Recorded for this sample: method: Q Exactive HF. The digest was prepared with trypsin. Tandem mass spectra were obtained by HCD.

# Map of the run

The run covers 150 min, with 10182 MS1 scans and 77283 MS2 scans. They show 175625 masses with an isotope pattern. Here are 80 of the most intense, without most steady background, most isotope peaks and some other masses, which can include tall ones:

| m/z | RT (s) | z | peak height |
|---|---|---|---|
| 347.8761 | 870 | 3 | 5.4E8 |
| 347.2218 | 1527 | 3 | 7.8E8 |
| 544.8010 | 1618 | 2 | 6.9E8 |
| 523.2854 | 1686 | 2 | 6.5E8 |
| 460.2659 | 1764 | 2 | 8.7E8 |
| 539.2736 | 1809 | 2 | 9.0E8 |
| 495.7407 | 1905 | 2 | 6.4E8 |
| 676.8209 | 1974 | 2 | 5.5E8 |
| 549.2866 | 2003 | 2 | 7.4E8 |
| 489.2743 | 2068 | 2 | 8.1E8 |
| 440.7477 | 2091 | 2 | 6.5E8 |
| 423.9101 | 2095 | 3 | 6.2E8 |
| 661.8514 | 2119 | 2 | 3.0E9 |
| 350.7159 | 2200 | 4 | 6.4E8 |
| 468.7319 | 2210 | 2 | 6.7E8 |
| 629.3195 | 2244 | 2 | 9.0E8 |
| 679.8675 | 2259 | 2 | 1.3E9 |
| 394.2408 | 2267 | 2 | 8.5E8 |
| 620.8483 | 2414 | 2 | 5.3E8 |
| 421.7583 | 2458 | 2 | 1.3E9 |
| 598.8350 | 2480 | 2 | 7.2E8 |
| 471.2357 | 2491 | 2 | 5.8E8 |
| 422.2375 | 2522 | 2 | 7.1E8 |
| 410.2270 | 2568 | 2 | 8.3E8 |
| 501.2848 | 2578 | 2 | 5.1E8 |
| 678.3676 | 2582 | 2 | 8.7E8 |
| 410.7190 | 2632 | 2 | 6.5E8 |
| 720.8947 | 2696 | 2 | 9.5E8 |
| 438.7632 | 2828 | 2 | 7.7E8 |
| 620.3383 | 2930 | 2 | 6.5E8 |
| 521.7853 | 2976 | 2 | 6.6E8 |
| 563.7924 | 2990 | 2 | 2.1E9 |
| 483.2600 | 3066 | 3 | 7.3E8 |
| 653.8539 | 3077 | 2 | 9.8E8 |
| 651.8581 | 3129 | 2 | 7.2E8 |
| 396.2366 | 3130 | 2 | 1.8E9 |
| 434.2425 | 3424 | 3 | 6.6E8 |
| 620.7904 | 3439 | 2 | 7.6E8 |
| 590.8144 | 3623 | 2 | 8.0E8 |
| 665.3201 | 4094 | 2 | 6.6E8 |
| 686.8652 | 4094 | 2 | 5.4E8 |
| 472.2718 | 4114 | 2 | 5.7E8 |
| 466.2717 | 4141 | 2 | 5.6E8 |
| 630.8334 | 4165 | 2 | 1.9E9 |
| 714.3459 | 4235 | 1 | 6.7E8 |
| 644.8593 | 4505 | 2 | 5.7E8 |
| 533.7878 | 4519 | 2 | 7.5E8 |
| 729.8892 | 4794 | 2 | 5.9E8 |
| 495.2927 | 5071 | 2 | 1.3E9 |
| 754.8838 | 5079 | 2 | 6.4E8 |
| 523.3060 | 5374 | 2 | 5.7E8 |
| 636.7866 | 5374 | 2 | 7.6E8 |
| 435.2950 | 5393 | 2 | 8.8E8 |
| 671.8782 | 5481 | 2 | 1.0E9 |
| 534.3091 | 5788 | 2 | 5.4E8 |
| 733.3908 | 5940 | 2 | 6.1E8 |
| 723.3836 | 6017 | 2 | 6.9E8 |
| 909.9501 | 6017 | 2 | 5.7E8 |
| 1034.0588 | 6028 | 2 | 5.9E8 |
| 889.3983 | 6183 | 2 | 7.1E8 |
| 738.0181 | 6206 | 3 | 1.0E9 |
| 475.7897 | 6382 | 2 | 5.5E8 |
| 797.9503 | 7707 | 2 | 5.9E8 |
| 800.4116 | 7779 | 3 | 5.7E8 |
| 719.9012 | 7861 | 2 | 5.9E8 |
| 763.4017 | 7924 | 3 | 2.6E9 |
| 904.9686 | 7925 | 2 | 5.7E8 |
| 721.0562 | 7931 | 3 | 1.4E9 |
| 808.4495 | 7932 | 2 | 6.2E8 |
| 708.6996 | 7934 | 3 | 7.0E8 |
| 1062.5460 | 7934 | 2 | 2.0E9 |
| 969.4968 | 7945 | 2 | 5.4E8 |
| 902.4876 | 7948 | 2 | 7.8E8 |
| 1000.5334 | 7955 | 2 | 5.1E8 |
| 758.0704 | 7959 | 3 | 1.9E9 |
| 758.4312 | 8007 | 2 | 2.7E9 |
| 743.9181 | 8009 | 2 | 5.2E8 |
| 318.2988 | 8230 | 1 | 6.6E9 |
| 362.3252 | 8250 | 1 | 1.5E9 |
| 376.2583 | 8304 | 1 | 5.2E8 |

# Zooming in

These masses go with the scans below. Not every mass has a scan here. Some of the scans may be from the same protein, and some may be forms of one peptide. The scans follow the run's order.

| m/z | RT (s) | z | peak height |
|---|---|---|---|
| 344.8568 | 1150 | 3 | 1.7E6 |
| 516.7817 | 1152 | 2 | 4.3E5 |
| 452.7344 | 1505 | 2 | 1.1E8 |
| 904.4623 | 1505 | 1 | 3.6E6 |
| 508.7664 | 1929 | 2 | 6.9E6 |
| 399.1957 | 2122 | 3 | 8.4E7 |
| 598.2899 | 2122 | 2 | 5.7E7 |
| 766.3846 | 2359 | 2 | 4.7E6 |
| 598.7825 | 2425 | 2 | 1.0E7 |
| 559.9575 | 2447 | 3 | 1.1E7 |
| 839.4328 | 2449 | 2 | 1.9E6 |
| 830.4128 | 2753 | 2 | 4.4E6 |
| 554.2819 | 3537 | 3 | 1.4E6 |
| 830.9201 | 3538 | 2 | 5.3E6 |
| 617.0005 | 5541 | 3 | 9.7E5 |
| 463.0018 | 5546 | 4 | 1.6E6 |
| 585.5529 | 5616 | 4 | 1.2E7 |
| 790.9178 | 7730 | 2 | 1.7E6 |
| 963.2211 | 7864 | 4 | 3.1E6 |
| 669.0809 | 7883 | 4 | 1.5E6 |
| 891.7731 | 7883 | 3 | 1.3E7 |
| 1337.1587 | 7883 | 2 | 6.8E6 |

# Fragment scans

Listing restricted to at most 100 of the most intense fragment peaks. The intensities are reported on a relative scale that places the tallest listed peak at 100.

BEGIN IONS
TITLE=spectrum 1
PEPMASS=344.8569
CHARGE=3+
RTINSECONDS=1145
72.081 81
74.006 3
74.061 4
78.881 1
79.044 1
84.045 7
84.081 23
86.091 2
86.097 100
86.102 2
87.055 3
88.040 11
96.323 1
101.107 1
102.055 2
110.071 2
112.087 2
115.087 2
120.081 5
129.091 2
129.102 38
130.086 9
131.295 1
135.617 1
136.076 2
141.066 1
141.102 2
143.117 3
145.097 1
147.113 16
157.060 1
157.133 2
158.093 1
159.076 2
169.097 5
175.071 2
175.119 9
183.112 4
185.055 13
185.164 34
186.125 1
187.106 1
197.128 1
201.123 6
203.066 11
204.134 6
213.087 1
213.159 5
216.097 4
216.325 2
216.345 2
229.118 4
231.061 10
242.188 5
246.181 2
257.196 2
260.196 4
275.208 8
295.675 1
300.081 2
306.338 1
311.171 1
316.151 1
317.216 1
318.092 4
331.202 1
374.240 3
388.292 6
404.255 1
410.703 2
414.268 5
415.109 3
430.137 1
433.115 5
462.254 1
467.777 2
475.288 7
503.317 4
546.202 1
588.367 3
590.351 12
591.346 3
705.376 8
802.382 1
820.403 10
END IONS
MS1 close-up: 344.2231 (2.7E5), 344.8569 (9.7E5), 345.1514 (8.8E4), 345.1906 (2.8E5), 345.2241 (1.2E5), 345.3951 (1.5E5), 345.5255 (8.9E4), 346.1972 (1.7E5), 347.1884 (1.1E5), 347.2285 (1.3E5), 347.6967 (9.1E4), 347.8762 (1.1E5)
What each peak is:
ion	m/z
y1 +K	147.11
y1++	74.06
y2 +K	275.21
y3 +L	388.29
y4 +D	503.32
y5 +S	590.35
y5++	295.68
y6 +D	705.38
y7 +D	820.40
y7++	410.70
b2 +VI	213.16
y1-H2O	129.10
y1-NH3	130.09
y2-H2O	257.20
a2	185.16
internal-DS-CO	175.07
internal-DS-H2O	185.06
internal-ID-CO	201.12
internal-DS	203.07
internal-ID	229.12
internal-DD	231.06
internal-LK	242.19
internal-DDS-H2O	300.08
internal-SDL	316.15
internal-DDS	318.09
immonium V	72.08
immonium K-NH3	84.08
immonium L/I	86.10
immonium D	88.04
immonium K	101.11
Sequence: VIDDSDLKK (99%)

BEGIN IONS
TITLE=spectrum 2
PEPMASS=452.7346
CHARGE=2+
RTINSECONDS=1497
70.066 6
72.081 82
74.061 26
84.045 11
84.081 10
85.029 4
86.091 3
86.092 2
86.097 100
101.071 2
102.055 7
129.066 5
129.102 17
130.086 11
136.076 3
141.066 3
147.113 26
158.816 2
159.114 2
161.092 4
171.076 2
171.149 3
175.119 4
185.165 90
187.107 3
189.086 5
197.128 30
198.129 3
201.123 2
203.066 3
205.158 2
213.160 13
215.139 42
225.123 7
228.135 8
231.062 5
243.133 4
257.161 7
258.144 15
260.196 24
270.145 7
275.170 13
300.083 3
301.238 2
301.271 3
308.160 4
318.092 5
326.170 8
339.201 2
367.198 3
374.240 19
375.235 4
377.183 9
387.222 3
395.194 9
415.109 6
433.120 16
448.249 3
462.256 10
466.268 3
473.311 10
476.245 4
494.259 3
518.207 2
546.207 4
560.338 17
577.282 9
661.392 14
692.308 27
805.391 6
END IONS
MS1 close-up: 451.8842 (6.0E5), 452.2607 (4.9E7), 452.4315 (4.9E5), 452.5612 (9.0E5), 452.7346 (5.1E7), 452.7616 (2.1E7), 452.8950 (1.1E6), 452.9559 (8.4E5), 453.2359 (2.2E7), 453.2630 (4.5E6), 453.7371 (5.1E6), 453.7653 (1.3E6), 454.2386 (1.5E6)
Relative to scan 1, the neutral mass is about 128.09 Da lighter. Recurring here: that scan's b2 and y1. Shifted by that mass: that scan's y3 to 260.20 (y2 here), y5 to 462.26 (y4 here), y6 to 577.28 (y5 here), y7 to 692.31 (y6 here).
What each peak is:
ion	m/z
y1 +K	147.11
y2 +L	260.20
y4 +SD	462.26
y5 +D	577.28
y6 +D	692.31
y7 +I	805.39
b2 +VI	213.16
y1-H2O	129.10
y1-NH3	130.09
a2	185.17
internal-DS	203.07
internal-DD	231.06
internal-DDS-H2O	300.08
internal-DDS	318.09
internal-DDSD	433.12
immonium V	72.08
immonium K-NH3	84.08
immonium L/I	86.10
Sequence: VIDDSDLK (99%)

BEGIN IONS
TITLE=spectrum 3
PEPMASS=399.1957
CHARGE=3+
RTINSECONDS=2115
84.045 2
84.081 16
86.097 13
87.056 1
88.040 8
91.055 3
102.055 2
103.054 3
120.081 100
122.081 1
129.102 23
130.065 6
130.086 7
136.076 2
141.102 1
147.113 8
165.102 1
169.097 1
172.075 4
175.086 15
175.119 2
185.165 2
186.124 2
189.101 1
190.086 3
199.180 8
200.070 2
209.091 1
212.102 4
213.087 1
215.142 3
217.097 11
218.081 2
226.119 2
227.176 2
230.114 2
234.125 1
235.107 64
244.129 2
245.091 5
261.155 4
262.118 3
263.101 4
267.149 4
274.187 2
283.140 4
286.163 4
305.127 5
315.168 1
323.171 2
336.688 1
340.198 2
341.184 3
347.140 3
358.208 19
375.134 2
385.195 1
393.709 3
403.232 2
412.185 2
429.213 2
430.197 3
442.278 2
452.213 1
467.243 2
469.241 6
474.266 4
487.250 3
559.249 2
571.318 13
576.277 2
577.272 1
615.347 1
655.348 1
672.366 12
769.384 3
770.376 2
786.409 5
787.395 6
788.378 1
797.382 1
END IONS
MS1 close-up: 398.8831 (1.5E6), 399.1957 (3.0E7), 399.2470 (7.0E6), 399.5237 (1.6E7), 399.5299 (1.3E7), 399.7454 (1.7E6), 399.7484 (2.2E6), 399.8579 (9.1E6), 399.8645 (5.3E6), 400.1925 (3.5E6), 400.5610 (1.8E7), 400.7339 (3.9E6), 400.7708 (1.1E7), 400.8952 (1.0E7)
What each peak is:
ion	m/z
y1 +K	147.11
y2 +N	261.16
y3 +P	358.21
y4 +E	487.25
y4++	244.13
y5 +K	615.35
y6 +G	672.37
y6++	336.69
y7 +N	786.41
y7++	393.71
y8++ +F	467.24
b2 +DF	263.10
y1-H2O	129.10
y1-NH3	130.09
y3-H2O	340.20
y3-NH3	341.18
y4-H2O	469.24
y7-NH3	769.38
y7-NH3++	385.20
b2-H2O	245.09
a1	88.04
a2	235.11
internal-GK	186.12
internal-PN	212.10
internal-FN-CO	234.13
internal-FN	262.12
internal-GKE	315.17
immonium E-H2O	84.05
immonium K-NH3	84.08
immonium N	87.06
immonium E	102.06
immonium F	120.08
Sequence: DFFNGKEPNK (99%)

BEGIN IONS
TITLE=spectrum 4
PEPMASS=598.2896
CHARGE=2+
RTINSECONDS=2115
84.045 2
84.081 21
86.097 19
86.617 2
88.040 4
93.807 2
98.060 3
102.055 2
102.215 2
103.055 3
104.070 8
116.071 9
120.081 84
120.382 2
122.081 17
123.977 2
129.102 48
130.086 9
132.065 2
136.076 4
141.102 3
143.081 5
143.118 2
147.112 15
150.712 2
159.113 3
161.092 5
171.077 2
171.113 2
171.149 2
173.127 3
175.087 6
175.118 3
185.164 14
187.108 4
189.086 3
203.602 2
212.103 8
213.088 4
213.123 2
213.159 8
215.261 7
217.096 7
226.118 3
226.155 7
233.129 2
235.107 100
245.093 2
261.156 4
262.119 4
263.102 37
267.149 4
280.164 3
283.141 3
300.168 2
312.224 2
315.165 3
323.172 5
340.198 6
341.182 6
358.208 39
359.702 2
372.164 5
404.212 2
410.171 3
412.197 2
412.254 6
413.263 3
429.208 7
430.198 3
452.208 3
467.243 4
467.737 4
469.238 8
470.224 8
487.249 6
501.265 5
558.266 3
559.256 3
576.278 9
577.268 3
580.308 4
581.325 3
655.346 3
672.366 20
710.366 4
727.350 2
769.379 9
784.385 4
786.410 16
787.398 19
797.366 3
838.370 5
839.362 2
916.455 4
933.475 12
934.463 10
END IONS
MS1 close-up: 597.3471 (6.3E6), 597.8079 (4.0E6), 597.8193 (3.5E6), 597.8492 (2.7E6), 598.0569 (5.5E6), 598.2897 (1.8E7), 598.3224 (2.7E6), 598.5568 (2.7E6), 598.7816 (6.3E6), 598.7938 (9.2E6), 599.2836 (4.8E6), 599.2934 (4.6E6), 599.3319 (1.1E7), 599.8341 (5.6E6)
The same neutral mass as scan 3, in a different charge state and at about the same time. Shared peaks include scan 3's b2, y1, y2, y3, y4, y6, y7 and y8++.
What each peak is:
ion	m/z
y1 +K	147.11
y2 +N	261.16
y3 +P	358.21
y4 +E	487.25
y6 +GK	672.37
y7 +N	786.41
y8 +F	933.48
y8++	467.24
b2 +DF	263.10
b3 +F	410.17
b7	838.37
y1-H2O	129.10
y1-NH3	130.09
y3-H2O	340.20
y3-NH3	341.18
y4-H2O	469.24
y4-NH3	470.22
y6-NH3	655.35
y7-NH3	769.38
y8-NH3	916.46
b2-H2O	245.09
a1	88.04
a2	235.11
internal-PN	212.10
internal-FN	262.12
internal-NGK	300.17
internal-GKE	315.17
internal-NGKE	429.21
immonium E-H2O	84.05
immonium K-NH3	84.08
immonium E	102.06
immonium F	120.08
Sequence: DFFNGKEPNK (99%)

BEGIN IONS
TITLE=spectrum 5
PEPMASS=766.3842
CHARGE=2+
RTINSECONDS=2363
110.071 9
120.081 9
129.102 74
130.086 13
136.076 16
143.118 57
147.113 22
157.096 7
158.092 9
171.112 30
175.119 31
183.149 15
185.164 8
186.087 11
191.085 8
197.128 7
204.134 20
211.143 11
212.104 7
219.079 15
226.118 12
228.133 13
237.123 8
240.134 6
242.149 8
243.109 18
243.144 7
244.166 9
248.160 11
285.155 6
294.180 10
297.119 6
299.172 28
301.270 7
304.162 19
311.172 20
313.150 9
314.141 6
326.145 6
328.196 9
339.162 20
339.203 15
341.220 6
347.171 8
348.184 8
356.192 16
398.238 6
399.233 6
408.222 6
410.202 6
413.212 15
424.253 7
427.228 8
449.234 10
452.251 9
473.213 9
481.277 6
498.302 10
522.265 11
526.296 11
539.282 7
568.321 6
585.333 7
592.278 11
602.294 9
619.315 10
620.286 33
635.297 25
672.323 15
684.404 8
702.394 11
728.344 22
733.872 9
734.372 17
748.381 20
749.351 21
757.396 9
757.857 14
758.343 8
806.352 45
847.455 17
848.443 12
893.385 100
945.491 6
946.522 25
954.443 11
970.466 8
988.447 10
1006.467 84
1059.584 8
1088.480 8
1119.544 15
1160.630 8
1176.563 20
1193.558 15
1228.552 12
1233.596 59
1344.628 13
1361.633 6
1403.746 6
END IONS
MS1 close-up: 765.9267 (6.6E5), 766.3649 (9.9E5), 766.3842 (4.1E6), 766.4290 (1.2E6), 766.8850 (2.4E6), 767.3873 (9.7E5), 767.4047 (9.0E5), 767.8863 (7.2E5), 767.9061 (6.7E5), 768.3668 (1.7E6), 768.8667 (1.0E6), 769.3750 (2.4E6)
What each peak is:
ion	m/z
y1 +K	147.11
y2 +T	248.16
y6	620.29
y8 +GE	806.35
y9 +S	893.39
y10 +L	1006.47
y11 +I	1119.54
y12 +G	1176.56
y13 +G	1233.60
y14 +Q	1361.63
b2 +AV	171.11
b3 +Q	299.17
b4 +G	356.19
b5 +G	413.21
b6 +I	526.30
y1-H2O	129.10
y1-NH3	130.09
y10-H2O	988.45
y14-NH3	1344.63
y14-H2O++	672.32
b4-NH3	339.16
a2	143.12
a4	328.20
a6	498.30
precursor-NH3++	757.86
internal-QG-CO	158.09
internal-QG	186.09
internal-VQ	228.13
internal-QGG	243.11
internal-VQG	285.16
internal-GGIL	341.22
Sequence: AVQGGILSGEGGEETK (99%)

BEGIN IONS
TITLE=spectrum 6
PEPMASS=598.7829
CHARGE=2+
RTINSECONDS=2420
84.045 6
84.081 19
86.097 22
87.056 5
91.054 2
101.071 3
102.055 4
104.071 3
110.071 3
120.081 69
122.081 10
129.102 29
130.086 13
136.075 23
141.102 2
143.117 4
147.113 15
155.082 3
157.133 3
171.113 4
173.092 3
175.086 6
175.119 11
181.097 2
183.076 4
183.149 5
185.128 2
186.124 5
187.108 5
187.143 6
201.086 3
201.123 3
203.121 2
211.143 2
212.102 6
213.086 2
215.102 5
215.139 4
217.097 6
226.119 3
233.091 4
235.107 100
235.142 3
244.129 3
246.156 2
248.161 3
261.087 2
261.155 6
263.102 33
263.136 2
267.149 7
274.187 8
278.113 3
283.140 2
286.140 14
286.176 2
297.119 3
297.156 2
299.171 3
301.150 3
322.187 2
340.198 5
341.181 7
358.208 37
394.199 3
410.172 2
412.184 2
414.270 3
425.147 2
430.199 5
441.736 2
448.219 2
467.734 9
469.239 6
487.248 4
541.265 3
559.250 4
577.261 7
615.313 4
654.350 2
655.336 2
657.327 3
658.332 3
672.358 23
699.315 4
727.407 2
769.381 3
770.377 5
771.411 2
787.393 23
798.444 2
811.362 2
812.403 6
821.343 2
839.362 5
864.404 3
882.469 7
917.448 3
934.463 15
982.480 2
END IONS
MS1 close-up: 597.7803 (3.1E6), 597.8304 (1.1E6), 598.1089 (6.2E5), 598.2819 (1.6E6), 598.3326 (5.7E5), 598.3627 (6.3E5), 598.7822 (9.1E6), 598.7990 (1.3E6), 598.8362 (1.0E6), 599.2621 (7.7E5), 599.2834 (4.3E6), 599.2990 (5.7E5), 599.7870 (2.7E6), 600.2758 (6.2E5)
Relative to scan 3, this peptide measures about 0.99 Da heavier. Shared peaks include that scan's b2, y1, y2, y3, y4 and y6. Moved by the same mass, divided by the ion's charge: that scan's y7 to 787.39, y7++ to 394.20, y8++ to 467.73.
What each peak is:
ion	m/z
y1 +K	147.11
y2 +N	261.16
y3 +P	358.21
y4 +E	487.25
y6 +GK	672.36
y7 +N(deam)	787.39
y7++	394.20
y8 +F	934.46
y8++	467.73
y9++ +F	541.27
b2 +DF	263.10
b3 +F	410.17
b7	839.36
y1-H2O	129.10
y1-NH3	130.09
y2-NH3	244.13
y3-H2O	340.20
y3-NH3	341.18
y4-H2O	469.24
y5-H2O++	299.17
y6-H2O	654.35
y6-NH3	655.34
y7-H2O	769.38
b7-H2O	821.34
a2	235.11
a7	811.36
internal-GK	186.12
internal-PN	212.10
internal-N(deam)GK	301.15
internal-FN(deam)GK	448.22
immonium E-H2O	84.05
immonium K-NH3	84.08
immonium N	87.06
immonium E	102.06
immonium F	120.08
Sequence: DFFN(deam)GKEPNK (99%)

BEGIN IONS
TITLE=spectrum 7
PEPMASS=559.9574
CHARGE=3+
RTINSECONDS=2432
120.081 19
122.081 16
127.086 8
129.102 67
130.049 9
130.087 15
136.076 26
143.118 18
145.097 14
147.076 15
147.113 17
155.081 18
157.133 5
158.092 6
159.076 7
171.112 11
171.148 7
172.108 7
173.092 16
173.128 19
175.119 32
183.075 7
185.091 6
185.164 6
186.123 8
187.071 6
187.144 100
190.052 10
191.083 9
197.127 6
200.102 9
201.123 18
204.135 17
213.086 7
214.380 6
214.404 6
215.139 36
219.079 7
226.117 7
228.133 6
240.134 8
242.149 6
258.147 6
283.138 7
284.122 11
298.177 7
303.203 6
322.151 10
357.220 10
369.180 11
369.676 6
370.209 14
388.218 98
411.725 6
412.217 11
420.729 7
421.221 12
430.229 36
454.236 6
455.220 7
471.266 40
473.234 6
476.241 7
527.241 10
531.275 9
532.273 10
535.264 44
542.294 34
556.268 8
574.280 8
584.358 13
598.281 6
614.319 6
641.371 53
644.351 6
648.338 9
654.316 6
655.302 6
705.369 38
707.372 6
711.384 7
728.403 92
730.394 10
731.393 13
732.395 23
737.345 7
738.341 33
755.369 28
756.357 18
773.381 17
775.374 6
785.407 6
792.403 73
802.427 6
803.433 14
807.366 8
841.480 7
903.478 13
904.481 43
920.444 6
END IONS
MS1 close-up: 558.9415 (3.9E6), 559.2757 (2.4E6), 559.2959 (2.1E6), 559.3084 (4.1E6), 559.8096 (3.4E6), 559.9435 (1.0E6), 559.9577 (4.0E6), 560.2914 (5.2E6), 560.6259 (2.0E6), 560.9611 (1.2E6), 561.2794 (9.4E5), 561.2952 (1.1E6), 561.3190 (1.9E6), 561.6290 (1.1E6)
What each peak is:
ion	m/z
y1 +R	175.12
y2 +M(ox)	322.15
y3 +V	421.22
y4 +N	535.26
y5 +L	648.34
y6 +G	705.37
y7 +S	792.40
y10++ +GTI	532.27
b2 +QA	200.10
b8	773.38
y1-NH3	158.09
y4-CH4SO	471.27
y6-CH4SO	641.37
y7-CH4SO	728.40
y7-NH3	775.37
b2-NH3	183.08
b3-H2O	283.14
b3-NH3	284.12
b4-NH3	412.22
b5-NH3	527.24
b6-NH3	598.28
b7-H2O	654.32
b7-NH3	655.30
b8-H2O	755.37
b8-NH3	756.36
a2	172.11
Sequence: QATKDAGTISGLNVM(ox)R (99%)

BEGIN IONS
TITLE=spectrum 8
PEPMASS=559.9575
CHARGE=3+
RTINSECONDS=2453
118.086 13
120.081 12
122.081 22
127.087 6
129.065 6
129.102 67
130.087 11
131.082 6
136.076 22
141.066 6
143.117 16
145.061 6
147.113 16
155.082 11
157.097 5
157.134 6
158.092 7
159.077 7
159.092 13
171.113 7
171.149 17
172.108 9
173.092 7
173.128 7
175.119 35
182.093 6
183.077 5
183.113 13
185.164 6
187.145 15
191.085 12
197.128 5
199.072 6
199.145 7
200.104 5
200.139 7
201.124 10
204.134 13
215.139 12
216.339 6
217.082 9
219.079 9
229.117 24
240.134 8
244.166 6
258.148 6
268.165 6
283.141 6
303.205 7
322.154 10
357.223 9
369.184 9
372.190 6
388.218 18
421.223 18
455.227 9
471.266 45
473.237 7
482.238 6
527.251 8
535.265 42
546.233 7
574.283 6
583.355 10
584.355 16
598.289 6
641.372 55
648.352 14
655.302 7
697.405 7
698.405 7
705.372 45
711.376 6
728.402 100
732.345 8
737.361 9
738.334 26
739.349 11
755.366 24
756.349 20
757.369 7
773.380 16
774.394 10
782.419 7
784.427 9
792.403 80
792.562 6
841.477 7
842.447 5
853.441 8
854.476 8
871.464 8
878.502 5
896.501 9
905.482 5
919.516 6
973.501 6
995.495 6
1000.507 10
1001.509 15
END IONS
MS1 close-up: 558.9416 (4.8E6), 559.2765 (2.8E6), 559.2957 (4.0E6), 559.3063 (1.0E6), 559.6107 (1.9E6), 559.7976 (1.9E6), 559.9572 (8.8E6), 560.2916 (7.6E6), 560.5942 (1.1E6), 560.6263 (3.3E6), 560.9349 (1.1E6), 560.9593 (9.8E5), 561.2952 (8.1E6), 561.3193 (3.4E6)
Same precursor as scan 7 and at about the same time. The peaks in common include scan 7's b8, y1, y2, y3, y4, y5, y6 and y7.
What each peak is:
ion	m/z
y1 +R	175.12
y2 +M(ox)	322.15
y3 +V	421.22
y4 +N	535.27
y5 +L	648.35
y6 +G	705.37
y7 +S	792.40
y8 +I	905.48
b2 +QA	200.10
b8	773.38
b10 +IS	973.50
y1-NH3	158.09
y3-CH4SO	357.22
y4-CH4SO	471.27
y5-CH4SO	584.36
y6-CH4SO	641.37
y7-CH4SO	728.40
y7-H2O	774.39
b2-H2O	182.09
b2-NH3	183.08
b3-H2O	283.14
b5-NH3	527.25
b6-NH3	598.29
b7-NH3	655.30
b8-H2O	755.37
b8-NH3	756.35
a2	172.11
internal-KDAG	372.19
Sequence: QATKDAGTISGLNVM(ox)R (99%)

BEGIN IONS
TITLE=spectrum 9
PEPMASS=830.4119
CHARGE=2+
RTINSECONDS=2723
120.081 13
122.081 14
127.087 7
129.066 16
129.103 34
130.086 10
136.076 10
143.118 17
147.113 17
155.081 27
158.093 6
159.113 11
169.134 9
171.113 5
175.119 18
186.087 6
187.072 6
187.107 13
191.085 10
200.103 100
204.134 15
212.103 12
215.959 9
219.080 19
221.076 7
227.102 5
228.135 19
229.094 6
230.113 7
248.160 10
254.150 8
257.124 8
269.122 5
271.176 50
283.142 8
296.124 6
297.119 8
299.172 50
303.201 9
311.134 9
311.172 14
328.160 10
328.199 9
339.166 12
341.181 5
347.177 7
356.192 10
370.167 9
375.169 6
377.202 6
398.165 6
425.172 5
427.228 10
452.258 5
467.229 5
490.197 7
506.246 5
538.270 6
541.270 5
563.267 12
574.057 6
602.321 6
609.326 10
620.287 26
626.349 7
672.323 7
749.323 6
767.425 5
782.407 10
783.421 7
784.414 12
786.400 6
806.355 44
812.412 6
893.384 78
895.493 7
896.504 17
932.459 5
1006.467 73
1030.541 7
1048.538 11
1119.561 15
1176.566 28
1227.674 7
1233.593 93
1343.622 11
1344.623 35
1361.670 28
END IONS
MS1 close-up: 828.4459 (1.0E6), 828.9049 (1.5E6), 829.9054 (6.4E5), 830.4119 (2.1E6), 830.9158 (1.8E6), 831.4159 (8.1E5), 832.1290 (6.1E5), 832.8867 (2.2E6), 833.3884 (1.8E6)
Against scan 5, the neutral mass is about 128.06 Da heavier. The peaks in common include scan 5's y2, y6, y8, y9, y10, y11, y12 and y13. Shifted by that mass: that scan's b2 to 299.17 (b4 here), b3 to 427.23 (b5 here), b5 to 541.27 (b7 here).
What each peak is:
ion	m/z
y1 +K	147.11
y2 +T	248.16
y3 +E	377.20
y4 +E	506.25
y5 +G	563.27
y6 +G	620.29
y7 +E	749.32
y8 +G	806.36
y9 +S	893.38
y10 +L	1006.47
y11 +I	1119.56
y12 +G	1176.57
y13 +G	1233.59
b2 +GA	129.07
b3 +A	200.10
b4 +V	299.17
b5 +Q	427.23
b7 +GG	541.27
y1-H2O	129.10
y1-NH3	130.09
y14-NH3	1344.62
y14-H2O++	672.32
b6-NH3	467.23
a4	271.18
internal-AV-CO	143.12
internal-QG-CO	158.09
internal-AV	171.11
internal-QG	186.09
internal-GE	187.07
internal-VQ	228.14
internal-AVQG	356.19
Sequence: GAAVQGGILSGEGGEETK (99%)

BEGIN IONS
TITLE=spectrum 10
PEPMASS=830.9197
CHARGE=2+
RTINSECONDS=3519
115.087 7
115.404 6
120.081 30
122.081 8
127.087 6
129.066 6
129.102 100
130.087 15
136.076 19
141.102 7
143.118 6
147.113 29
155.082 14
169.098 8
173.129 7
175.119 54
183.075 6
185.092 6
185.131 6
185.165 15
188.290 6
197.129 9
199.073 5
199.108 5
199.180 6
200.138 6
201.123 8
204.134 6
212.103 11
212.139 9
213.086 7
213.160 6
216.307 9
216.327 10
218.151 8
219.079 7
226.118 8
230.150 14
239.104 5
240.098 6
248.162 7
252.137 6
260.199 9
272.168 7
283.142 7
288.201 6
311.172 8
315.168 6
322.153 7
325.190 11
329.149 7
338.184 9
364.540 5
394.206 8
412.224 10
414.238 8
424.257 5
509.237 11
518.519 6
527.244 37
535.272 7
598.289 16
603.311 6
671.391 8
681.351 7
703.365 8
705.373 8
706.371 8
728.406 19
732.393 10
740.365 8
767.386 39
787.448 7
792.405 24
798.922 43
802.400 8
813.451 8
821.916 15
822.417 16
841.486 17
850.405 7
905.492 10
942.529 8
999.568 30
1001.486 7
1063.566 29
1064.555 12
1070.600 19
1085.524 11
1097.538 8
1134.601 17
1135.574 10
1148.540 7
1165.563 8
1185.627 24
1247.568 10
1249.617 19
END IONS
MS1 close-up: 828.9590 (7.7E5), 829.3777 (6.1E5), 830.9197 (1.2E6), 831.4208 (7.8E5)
Against scan 7, this peptide measures about 17.03 Da lighter. The peaks in common include scan 7's y1, y2, y4, y6 and y7. Moved by the same mass: scan 7's b2 to 183.08.
What each peak is:
ion	m/z
y1 +R	175.12
y2 +M(ox)	322.15
y4 +NV	535.27
y6 +GL	705.37
y7 +S	792.41
y8 +I	905.49
y10 +GT	1063.57
y11 +A	1134.60
y12 +D	1249.62
b2 +(pyro)-QA	183.08
b4 +TK	412.22
b5 +D	527.24
b6 +A	598.29
y7-CH4SO	728.41
y8-CH4SO	841.49
y10-CH4SO	999.57
y11-CH4SO	1070.60
y12-CH4SO	1185.63
b4-H2O	394.21
b5-H2O	509.24
a2	155.08
precursor-CH4SO++	798.92
precursor-H2O++	821.92
precursor-NH3++	822.42
internal-KDA	315.17
Sequence: (pyro)-QATKDAGTISGLNVM(ox)R (99%)

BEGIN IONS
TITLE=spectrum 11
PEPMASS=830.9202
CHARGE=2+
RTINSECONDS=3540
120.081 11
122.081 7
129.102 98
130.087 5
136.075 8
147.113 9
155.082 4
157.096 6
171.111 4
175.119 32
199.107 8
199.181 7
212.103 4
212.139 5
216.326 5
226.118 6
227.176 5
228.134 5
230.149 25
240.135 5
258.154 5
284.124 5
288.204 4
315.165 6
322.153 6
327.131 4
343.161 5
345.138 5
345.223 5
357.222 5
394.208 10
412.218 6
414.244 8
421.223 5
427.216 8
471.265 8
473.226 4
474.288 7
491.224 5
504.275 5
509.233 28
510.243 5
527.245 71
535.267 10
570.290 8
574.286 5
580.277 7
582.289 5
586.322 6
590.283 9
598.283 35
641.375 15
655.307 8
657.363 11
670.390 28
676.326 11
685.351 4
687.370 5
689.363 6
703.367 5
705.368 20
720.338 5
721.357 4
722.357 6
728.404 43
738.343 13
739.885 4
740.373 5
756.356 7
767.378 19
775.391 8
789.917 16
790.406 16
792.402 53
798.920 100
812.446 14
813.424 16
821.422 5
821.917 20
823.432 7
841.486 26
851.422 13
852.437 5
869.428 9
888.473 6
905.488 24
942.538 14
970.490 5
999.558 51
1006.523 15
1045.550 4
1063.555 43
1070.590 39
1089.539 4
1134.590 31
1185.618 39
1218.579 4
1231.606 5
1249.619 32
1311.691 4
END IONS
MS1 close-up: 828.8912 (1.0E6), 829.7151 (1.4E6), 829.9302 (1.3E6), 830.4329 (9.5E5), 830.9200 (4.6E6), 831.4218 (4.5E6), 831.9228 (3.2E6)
The same precursor as scan 10 and at about the same time. Shared peaks include that scan's y2, y4, y6, y7, y8, y10, y11 and y12.
What each peak is:
ion	m/z
y1 +R	175.12
y2 +M(ox)	322.15
y3 +V	421.22
y4 +N	535.27
y6 +GL	705.37
y7 +S	792.40
y8 +I	905.49
y9 +T	1006.52
y10 +G	1063.56
y11 +A	1134.59
y12 +D	1249.62
y13++ +K	689.36
y14++ +T	739.89
b3 +(pyro)-QAT	284.12
b4 +K	412.22
b5 +D	527.25
b6 +A	598.28
b7 +G	655.31
b8 +T	756.36
b9 +I	869.43
y2-CH4SO	258.15
y3-CH4SO	357.22
y4-CH4SO	471.27
y6-CH4SO	641.38
y7-CH4SO	728.40
y8-CH4SO	841.49
y9-CH4SO	942.54
y10-CH4SO	999.56
y10-H2O	1045.55
y11-CH4SO	1070.59
y12-CH4SO	1185.62
y12-H2O	1231.61
y13-CH4SO++	657.36
b4-H2O	394.21
b5-H2O	509.23
b6-H2O	580.28
b8-H2O	738.34
b9-H2O	851.42
a2	155.08
a6	570.29
precursor-CH4SO++	798.92
precursor-H2O++	821.92
internal-KDA	315.17
internal-DAGT	345.14
Sequence: (pyro)-QATKDAGTISGLNVM(ox)R (99%)

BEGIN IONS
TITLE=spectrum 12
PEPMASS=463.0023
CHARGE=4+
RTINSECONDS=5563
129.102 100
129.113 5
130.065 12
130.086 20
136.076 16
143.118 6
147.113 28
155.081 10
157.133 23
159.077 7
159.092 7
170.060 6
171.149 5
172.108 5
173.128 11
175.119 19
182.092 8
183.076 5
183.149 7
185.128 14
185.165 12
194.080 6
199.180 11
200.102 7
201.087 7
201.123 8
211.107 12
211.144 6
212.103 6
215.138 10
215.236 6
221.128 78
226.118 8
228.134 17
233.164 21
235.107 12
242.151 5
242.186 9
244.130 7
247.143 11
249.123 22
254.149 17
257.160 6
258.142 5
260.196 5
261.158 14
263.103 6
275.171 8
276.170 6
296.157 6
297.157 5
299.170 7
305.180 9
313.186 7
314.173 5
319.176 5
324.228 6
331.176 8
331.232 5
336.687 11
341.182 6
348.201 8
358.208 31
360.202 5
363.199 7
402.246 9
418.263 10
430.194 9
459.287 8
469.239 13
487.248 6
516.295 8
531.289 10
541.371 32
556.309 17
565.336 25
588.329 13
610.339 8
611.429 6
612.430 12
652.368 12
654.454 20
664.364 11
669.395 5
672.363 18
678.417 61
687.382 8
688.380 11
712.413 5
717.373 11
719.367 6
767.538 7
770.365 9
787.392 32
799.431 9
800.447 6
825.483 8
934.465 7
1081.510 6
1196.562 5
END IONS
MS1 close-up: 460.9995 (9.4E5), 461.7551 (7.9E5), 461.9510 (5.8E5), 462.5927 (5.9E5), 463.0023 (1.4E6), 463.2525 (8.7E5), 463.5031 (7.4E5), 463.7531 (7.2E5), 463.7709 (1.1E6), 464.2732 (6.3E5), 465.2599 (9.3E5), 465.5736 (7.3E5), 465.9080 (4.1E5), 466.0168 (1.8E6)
Compared with scan 6, the neutral mass is about 652.43 Da heavier. Recurring here: that scan's y1, y2, y3, y4, y6, y7 and y8.
What each peak is:
ion	m/z
y1 +K	147.11
y2 +N	261.16
y3 +P	358.21
y4 +E	487.25
y4++	244.13
y6 +GK	672.36
y6++	336.69
y7 +N(deam)	787.39
y8 +F	934.47
y9 +F	1081.51
y10 +D	1196.56
y12++ +LK	719.37
b2 +VQ	228.13
b3 +A	299.17
y1-H2O	129.10
y1-NH3	130.09
y3-NH3	341.18
y4-H2O	469.24
y7-NH3	770.37
b2-NH3	211.11
internal-QAL	313.19
internal-N(deam)GKE	430.19
Sequence: VQALLKDFFN(deam)GKEPNK (99%)

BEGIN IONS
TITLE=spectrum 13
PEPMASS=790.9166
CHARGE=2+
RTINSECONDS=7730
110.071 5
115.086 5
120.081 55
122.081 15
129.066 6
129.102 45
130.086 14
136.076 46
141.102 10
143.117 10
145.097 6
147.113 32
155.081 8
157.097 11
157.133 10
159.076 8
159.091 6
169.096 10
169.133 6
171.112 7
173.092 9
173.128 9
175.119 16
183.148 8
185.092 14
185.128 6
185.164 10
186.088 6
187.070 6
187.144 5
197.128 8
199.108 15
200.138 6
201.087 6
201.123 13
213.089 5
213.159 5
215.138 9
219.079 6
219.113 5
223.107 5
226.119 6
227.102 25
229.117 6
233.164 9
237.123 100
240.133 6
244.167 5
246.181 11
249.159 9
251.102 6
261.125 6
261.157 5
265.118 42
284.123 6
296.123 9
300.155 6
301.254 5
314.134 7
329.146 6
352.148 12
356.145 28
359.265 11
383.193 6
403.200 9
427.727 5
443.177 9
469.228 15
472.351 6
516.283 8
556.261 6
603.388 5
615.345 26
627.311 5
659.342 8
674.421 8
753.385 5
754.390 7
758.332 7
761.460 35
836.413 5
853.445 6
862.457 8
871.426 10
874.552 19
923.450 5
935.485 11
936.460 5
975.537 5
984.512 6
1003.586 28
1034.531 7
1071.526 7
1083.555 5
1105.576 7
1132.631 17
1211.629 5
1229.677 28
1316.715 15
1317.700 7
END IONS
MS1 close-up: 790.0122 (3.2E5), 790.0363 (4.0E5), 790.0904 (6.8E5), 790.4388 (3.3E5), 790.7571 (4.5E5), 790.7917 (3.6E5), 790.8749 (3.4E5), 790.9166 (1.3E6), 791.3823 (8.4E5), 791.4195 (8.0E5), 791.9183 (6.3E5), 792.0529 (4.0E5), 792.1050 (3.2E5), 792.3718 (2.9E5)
What each peak is:
ion	m/z
y1 +K	147.11
y2 +V	246.18
y3 +L	359.27
y4 +I	472.35
y5 +M	603.39
y6 +A	674.42
y7 +S	761.46
y8 +I	874.55
y9 +E	1003.59
y10 +E	1132.63
y11 +P	1229.68
y11++	615.35
y12 +S	1316.72
b2 +TY	265.12
b3 +S	352.15
y1-H2O	129.10
y1-NH3	130.09
a2	237.12
internal-SPE-H2O	296.12
internal-SPE	314.13
internal-PEE	356.15
internal-ISAM	403.20
internal-SPEE	443.18
internal-PEEI	469.23
internal-PEEIS	556.26
immonium Y	136.08
Sequence: TYSPEEISAMILVK (99%)

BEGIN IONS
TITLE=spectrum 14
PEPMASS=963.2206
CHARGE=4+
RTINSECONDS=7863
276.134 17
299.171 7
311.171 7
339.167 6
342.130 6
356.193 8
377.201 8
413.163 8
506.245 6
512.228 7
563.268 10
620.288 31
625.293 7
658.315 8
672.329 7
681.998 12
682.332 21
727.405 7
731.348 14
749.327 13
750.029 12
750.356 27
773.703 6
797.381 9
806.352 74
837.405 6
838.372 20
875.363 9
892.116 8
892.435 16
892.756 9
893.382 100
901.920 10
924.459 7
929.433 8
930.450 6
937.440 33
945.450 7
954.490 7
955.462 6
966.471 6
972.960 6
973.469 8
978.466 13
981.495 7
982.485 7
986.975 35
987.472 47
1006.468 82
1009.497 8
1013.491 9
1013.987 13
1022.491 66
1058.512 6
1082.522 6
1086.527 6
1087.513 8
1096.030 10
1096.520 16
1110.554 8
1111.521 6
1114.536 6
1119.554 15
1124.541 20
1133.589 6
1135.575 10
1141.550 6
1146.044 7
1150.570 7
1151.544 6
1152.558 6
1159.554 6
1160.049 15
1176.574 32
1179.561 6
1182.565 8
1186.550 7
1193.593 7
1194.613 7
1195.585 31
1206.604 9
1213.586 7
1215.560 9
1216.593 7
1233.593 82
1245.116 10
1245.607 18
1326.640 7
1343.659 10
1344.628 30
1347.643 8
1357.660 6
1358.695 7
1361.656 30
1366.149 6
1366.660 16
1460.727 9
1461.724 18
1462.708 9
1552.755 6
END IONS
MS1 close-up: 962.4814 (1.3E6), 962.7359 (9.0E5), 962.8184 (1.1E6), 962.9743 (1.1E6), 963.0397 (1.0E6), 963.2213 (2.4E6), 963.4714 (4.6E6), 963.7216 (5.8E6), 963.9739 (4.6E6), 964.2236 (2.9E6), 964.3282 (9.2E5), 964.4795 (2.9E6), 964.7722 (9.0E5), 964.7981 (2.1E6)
Compared with scan 9, this peptide measures about 2190.04 Da heavier. Shared peaks include scan 9's y6, y7, y8, y9, y10, y11, y12 and y13.
What each peak is:
ion	m/z
y3 +ETK	377.20
y4 +E	506.25
y5 +G	563.27
y6 +G	620.29
y7 +E	749.33
y8 +G	806.35
y9 +S	893.38
y10 +L	1006.47
y11 +I	1119.55
y12 +G	1176.57
y13 +G	1233.59
y14 +Q	1361.66
y15 +V	1460.73
y37+++	1245.61
b7	838.37
b12	1347.64
b13 +N	1461.72
b13++	731.35
b15++ +PD	837.41
b16++ +E	901.92
b17++ +A	937.44
b17+++	625.29
b18++ +V	986.98
b18+++	658.32
b19++ +A	1022.49
b19+++	682.00
b20++ +F	1096.03
b21++ +G	1124.54
b21+++	750.03
b22++ +A	1160.05
b22+++	773.70
b23++ +A	1195.59
b23+++	797.38
b24++ +V	1245.12
b26+++ +QG	892.12
b27++ +G	1366.15
b33+++	1096.52
y9-H2O	875.36
y14-H2O	1343.66
y14-NH3	1344.63
y14-H2O++	672.33
y20-H2O++	930.45
b10-H2O	1159.55
b11-H2O	1216.59
b18-NH3++	978.47
b19-H2O++	1013.49
b19-NH3++	1013.99
b20-NH3++	1087.51
b22-NH3++	1151.54
b23-H2O++	1186.55
b27-NH3++	1357.66
internal-AFG	276.13
internal-AVQ	299.17
internal-PDE	342.13
internal-AVQG	356.19
b19+++ iso1	682.33
b18++ iso1	987.47
b27++ iso1	1366.66
Sequence: DFFNGKEPNKGINPDEAVAFGAAVQGGILSGEGGEETK (99%)

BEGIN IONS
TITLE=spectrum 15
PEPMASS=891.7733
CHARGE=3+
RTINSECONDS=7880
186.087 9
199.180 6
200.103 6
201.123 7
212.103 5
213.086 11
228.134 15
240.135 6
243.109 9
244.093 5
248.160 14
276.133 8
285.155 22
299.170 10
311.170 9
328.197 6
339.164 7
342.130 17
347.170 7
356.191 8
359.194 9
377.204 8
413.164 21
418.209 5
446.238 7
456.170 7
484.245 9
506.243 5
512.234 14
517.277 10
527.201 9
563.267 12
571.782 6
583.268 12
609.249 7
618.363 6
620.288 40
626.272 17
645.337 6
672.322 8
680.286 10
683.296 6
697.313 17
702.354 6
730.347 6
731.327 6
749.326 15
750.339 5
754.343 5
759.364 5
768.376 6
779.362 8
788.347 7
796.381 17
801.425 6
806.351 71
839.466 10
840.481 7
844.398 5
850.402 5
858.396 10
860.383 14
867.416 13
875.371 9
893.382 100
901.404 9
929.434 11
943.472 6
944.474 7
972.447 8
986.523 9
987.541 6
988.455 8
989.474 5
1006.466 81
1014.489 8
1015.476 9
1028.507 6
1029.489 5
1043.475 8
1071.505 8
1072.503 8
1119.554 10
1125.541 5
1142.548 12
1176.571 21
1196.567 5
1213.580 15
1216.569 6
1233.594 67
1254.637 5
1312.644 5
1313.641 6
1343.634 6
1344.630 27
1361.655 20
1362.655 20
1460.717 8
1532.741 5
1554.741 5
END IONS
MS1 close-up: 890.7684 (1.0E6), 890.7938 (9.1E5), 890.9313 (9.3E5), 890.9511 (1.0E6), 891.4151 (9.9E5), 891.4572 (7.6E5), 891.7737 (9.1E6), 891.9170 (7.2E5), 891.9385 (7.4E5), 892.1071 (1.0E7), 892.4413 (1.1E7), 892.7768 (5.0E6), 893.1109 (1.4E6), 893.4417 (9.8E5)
Relative to scan 9, this peptide measures about 1013.49 Da heavier. The peaks in common include that scan's y6, y7, y8, y9, y10, y11, y12 and y13. Moved by the same mass: that scan's b2 to 1142.55 (b12 here), b3 to 1213.58 (b13 here), b4 to 1312.64 (b14 here), b7 to 1554.74 (b17 here).
What each peak is:
ion	m/z
y2 +TK	248.16
y3 +E	377.20
y4 +E	506.24
y5 +G	563.27
y6 +G	620.29
y7 +E	749.33
y8 +G	806.35
y9 +S	893.38
y10 +L	1006.47
y11 +I	1119.55
y12 +G	1176.57
y13 +G	1233.59
y14 +Q	1361.66
y15 +V	1460.72
b3 +GIN	285.16
b6 +PDE	626.27
b7 +A	697.31
b8 +V	796.38
b9 +A	867.42
b10 +F	1014.49
b11 +G	1071.51
b12 +A	1142.55
b13 +A	1213.58
b14 +V	1312.64
b17 +QGG	1554.74
y3-H2O	359.19
y7-H2O	731.33
y8-H2O	788.35
y9-H2O	875.37
y10-H2O	988.46
y13-NH3	1216.57
y14-H2O	1343.63
y14-NH3	1344.63
y14-H2O++	672.32
b6-NH3	609.25
b7-NH3	680.29
b8-NH3	779.36
b9-NH3	850.40
b13-NH3	1196.57
internal-QG	186.09
internal-GAA	200.10
internal-LS	201.12
internal-NP	212.10
internal-PD	213.09
internal-IN	228.13
internal-QGG	243.11
internal-GEG	244.09
internal-AFG	276.13
internal-AVQ	299.17
internal-PDE	342.13
internal-AFGA	347.17
internal-AVQG	356.19
internal-PDEA	413.16
internal-NPDE	456.17
internal-PDEAV	512.23
internal-PDEAVA	583.27
b11 iso1	1072.50
b14 iso1	1313.64
y14 iso1	1362.66
Sequence: GINPDEAVAFGAAVQGGILSGEGGEETK (99%)

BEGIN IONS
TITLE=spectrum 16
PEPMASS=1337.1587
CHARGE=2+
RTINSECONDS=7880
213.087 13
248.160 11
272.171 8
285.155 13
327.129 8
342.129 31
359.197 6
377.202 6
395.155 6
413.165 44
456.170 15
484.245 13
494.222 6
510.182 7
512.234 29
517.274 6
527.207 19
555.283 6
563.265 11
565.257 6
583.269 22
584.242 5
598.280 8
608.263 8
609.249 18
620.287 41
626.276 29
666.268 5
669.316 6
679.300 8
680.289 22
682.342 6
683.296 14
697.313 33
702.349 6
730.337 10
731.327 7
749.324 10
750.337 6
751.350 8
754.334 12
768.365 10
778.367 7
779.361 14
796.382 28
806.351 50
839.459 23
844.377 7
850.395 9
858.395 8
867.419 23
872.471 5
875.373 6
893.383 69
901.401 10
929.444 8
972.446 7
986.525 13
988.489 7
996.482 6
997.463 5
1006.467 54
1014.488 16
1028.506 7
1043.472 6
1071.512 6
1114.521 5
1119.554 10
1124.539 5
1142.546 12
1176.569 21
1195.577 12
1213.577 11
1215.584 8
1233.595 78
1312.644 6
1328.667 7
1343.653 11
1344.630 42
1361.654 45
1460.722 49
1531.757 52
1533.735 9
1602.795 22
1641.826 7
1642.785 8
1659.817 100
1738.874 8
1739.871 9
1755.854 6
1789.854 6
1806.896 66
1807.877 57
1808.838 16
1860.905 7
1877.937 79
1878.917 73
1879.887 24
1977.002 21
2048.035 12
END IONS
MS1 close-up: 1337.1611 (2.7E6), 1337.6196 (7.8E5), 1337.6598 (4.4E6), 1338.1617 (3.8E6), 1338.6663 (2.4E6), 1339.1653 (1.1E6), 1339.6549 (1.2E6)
Same neutral mass as scan 15, in a different charge state and at about the same time. The peaks in common include that scan's y8, y9, y10, y11, y12, y13, y14 and y15.
What each peak is:
ion	m/z
y2 +TK	248.16
y3 +E	377.20
y5 +GE	563.27
y6 +G	620.29
y7 +E	749.32
y8 +G	806.35
y9 +S	893.38
y10 +L	1006.47
y11 +I	1119.55
y12 +G	1176.57
y13 +G	1233.60
y14 +Q	1361.65
y15 +V	1460.72
y16 +A	1531.76
y17 +A	1602.80
y18 +G	1659.82
y19 +F	1806.90
y20 +A	1877.94
y21 +V	1977.00
y22 +A	2048.04
b3 +GIN	285.16
b6 +PDE	626.28
b7 +A	697.31
b8 +V	796.38
b9 +A	867.42
b10 +F	1014.49
b11 +G	1071.51
b12 +A	1142.55
b13 +A	1213.58
b14 +V	1312.64
y7-H2O	731.33
y9-H2O	875.37
y13-H2O	1215.58
y14-H2O	1343.65
y14-NH3	1344.63
y18-NH3	1642.79
y19-NH3	1789.85
y20-NH3	1860.91
b6-H2O	608.26
b6-NH3	609.25
b7-H2O	679.30
b7-NH3	680.29
b8-H2O	778.37
b8-NH3	779.36
b9-NH3	850.40
b10-H2O	996.48
b10-NH3	997.46
b12-H2O	1124.54
b13-H2O	1195.58
a6	598.28
a7	669.32
internal-PD	213.09
internal-NPD	327.13
internal-PDE	342.13
internal-PDEA	413.17
internal-NPDE	456.17
internal-PDEAV	512.23
internal-PDEAVA	583.27
Sequence: GINPDEAVAFGAAVQGGILSGEGGEETK (99%)

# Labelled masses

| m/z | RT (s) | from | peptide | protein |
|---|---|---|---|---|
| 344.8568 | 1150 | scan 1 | VIDDSDLKK | Uncharacterized protein (A0A7S0EII7) |
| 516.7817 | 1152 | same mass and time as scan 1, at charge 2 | VIDDSDLKK | Uncharacterized protein (A0A7S0EII7) |
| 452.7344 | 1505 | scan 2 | VIDDSDLK | Uncharacterized protein (A0A7S0EII7) |
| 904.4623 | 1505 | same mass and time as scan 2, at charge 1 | VIDDSDLK | Uncharacterized protein (A0A7S0EII7) |
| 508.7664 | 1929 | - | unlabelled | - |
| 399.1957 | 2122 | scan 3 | DFFNGKEPNK | Uncharacterized protein (A0A7S0EII7) |
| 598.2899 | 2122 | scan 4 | DFFNGKEPNK | Uncharacterized protein (A0A7S0EII7) |
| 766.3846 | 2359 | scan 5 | AVQGGILSGEGGEETK | Uncharacterized protein (A0A7S0EII7) |
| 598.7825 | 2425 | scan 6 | DFFN(deam)GKEPNK | Uncharacterized protein (A0A7S0EII7) |
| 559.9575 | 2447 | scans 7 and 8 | QATKDAGTISGLNVM(ox)R | Uncharacterized protein (A0A7S0EII7) |
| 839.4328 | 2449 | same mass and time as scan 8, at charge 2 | QATKDAGTISGLNVM(ox)R | Uncharacterized protein (A0A7S0EII7) |
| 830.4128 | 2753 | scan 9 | GAAVQGGILSGEGGEETK | Uncharacterized protein (A0A7S0EII7) |
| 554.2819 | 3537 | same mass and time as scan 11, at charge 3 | (pyro)-QATKDAGTISGLNVM(ox)R | Uncharacterized protein (A0A7S0EII7) |
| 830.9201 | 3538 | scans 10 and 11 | (pyro)-QATKDAGTISGLNVM(ox)R | Uncharacterized protein (A0A7S0EII7) |
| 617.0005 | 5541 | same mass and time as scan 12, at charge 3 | VQALLKDFFN(deam)GKEPNK | Uncharacterized protein (A0A7S0EII7) |
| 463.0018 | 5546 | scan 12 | VQALLKDFFN(deam)GKEPNK | Uncharacterized protein (A0A7S0EII7) |
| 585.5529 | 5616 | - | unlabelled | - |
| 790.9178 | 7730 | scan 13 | TYSPEEISAMILVK | Uncharacterized protein (A0A7S0EII7) |
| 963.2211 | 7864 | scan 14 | DFFNGKEPNKGINPDEAVAFGAAVQGGILSGEGGEETK | Uncharacterized protein (A0A7S0EII7) |
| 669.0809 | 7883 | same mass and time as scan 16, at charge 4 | GINPDEAVAFGAAVQGGILSGEGGEETK | Uncharacterized protein (A0A7S0EII7) |
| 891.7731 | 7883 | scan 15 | GINPDEAVAFGAAVQGGILSGEGGEETK | Uncharacterized protein (A0A7S0EII7) |
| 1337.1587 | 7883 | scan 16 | GINPDEAVAFGAAVQGGILSGEGGEETK | Uncharacterized protein (A0A7S0EII7) |

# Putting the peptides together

- Scans 1, 2, 3, 4, 5, 6, 7, 8, 9, 10, 11, 12, 13, 14, 15 and 16: 10 peptides of Uncharacterized protein (PANT1444_LOCUS8548, A0A7S0EII7, Phaeocystis antarctica). These scans cover residues 154-167, 197-212, 360-368 and 386-429 of its 678 residues.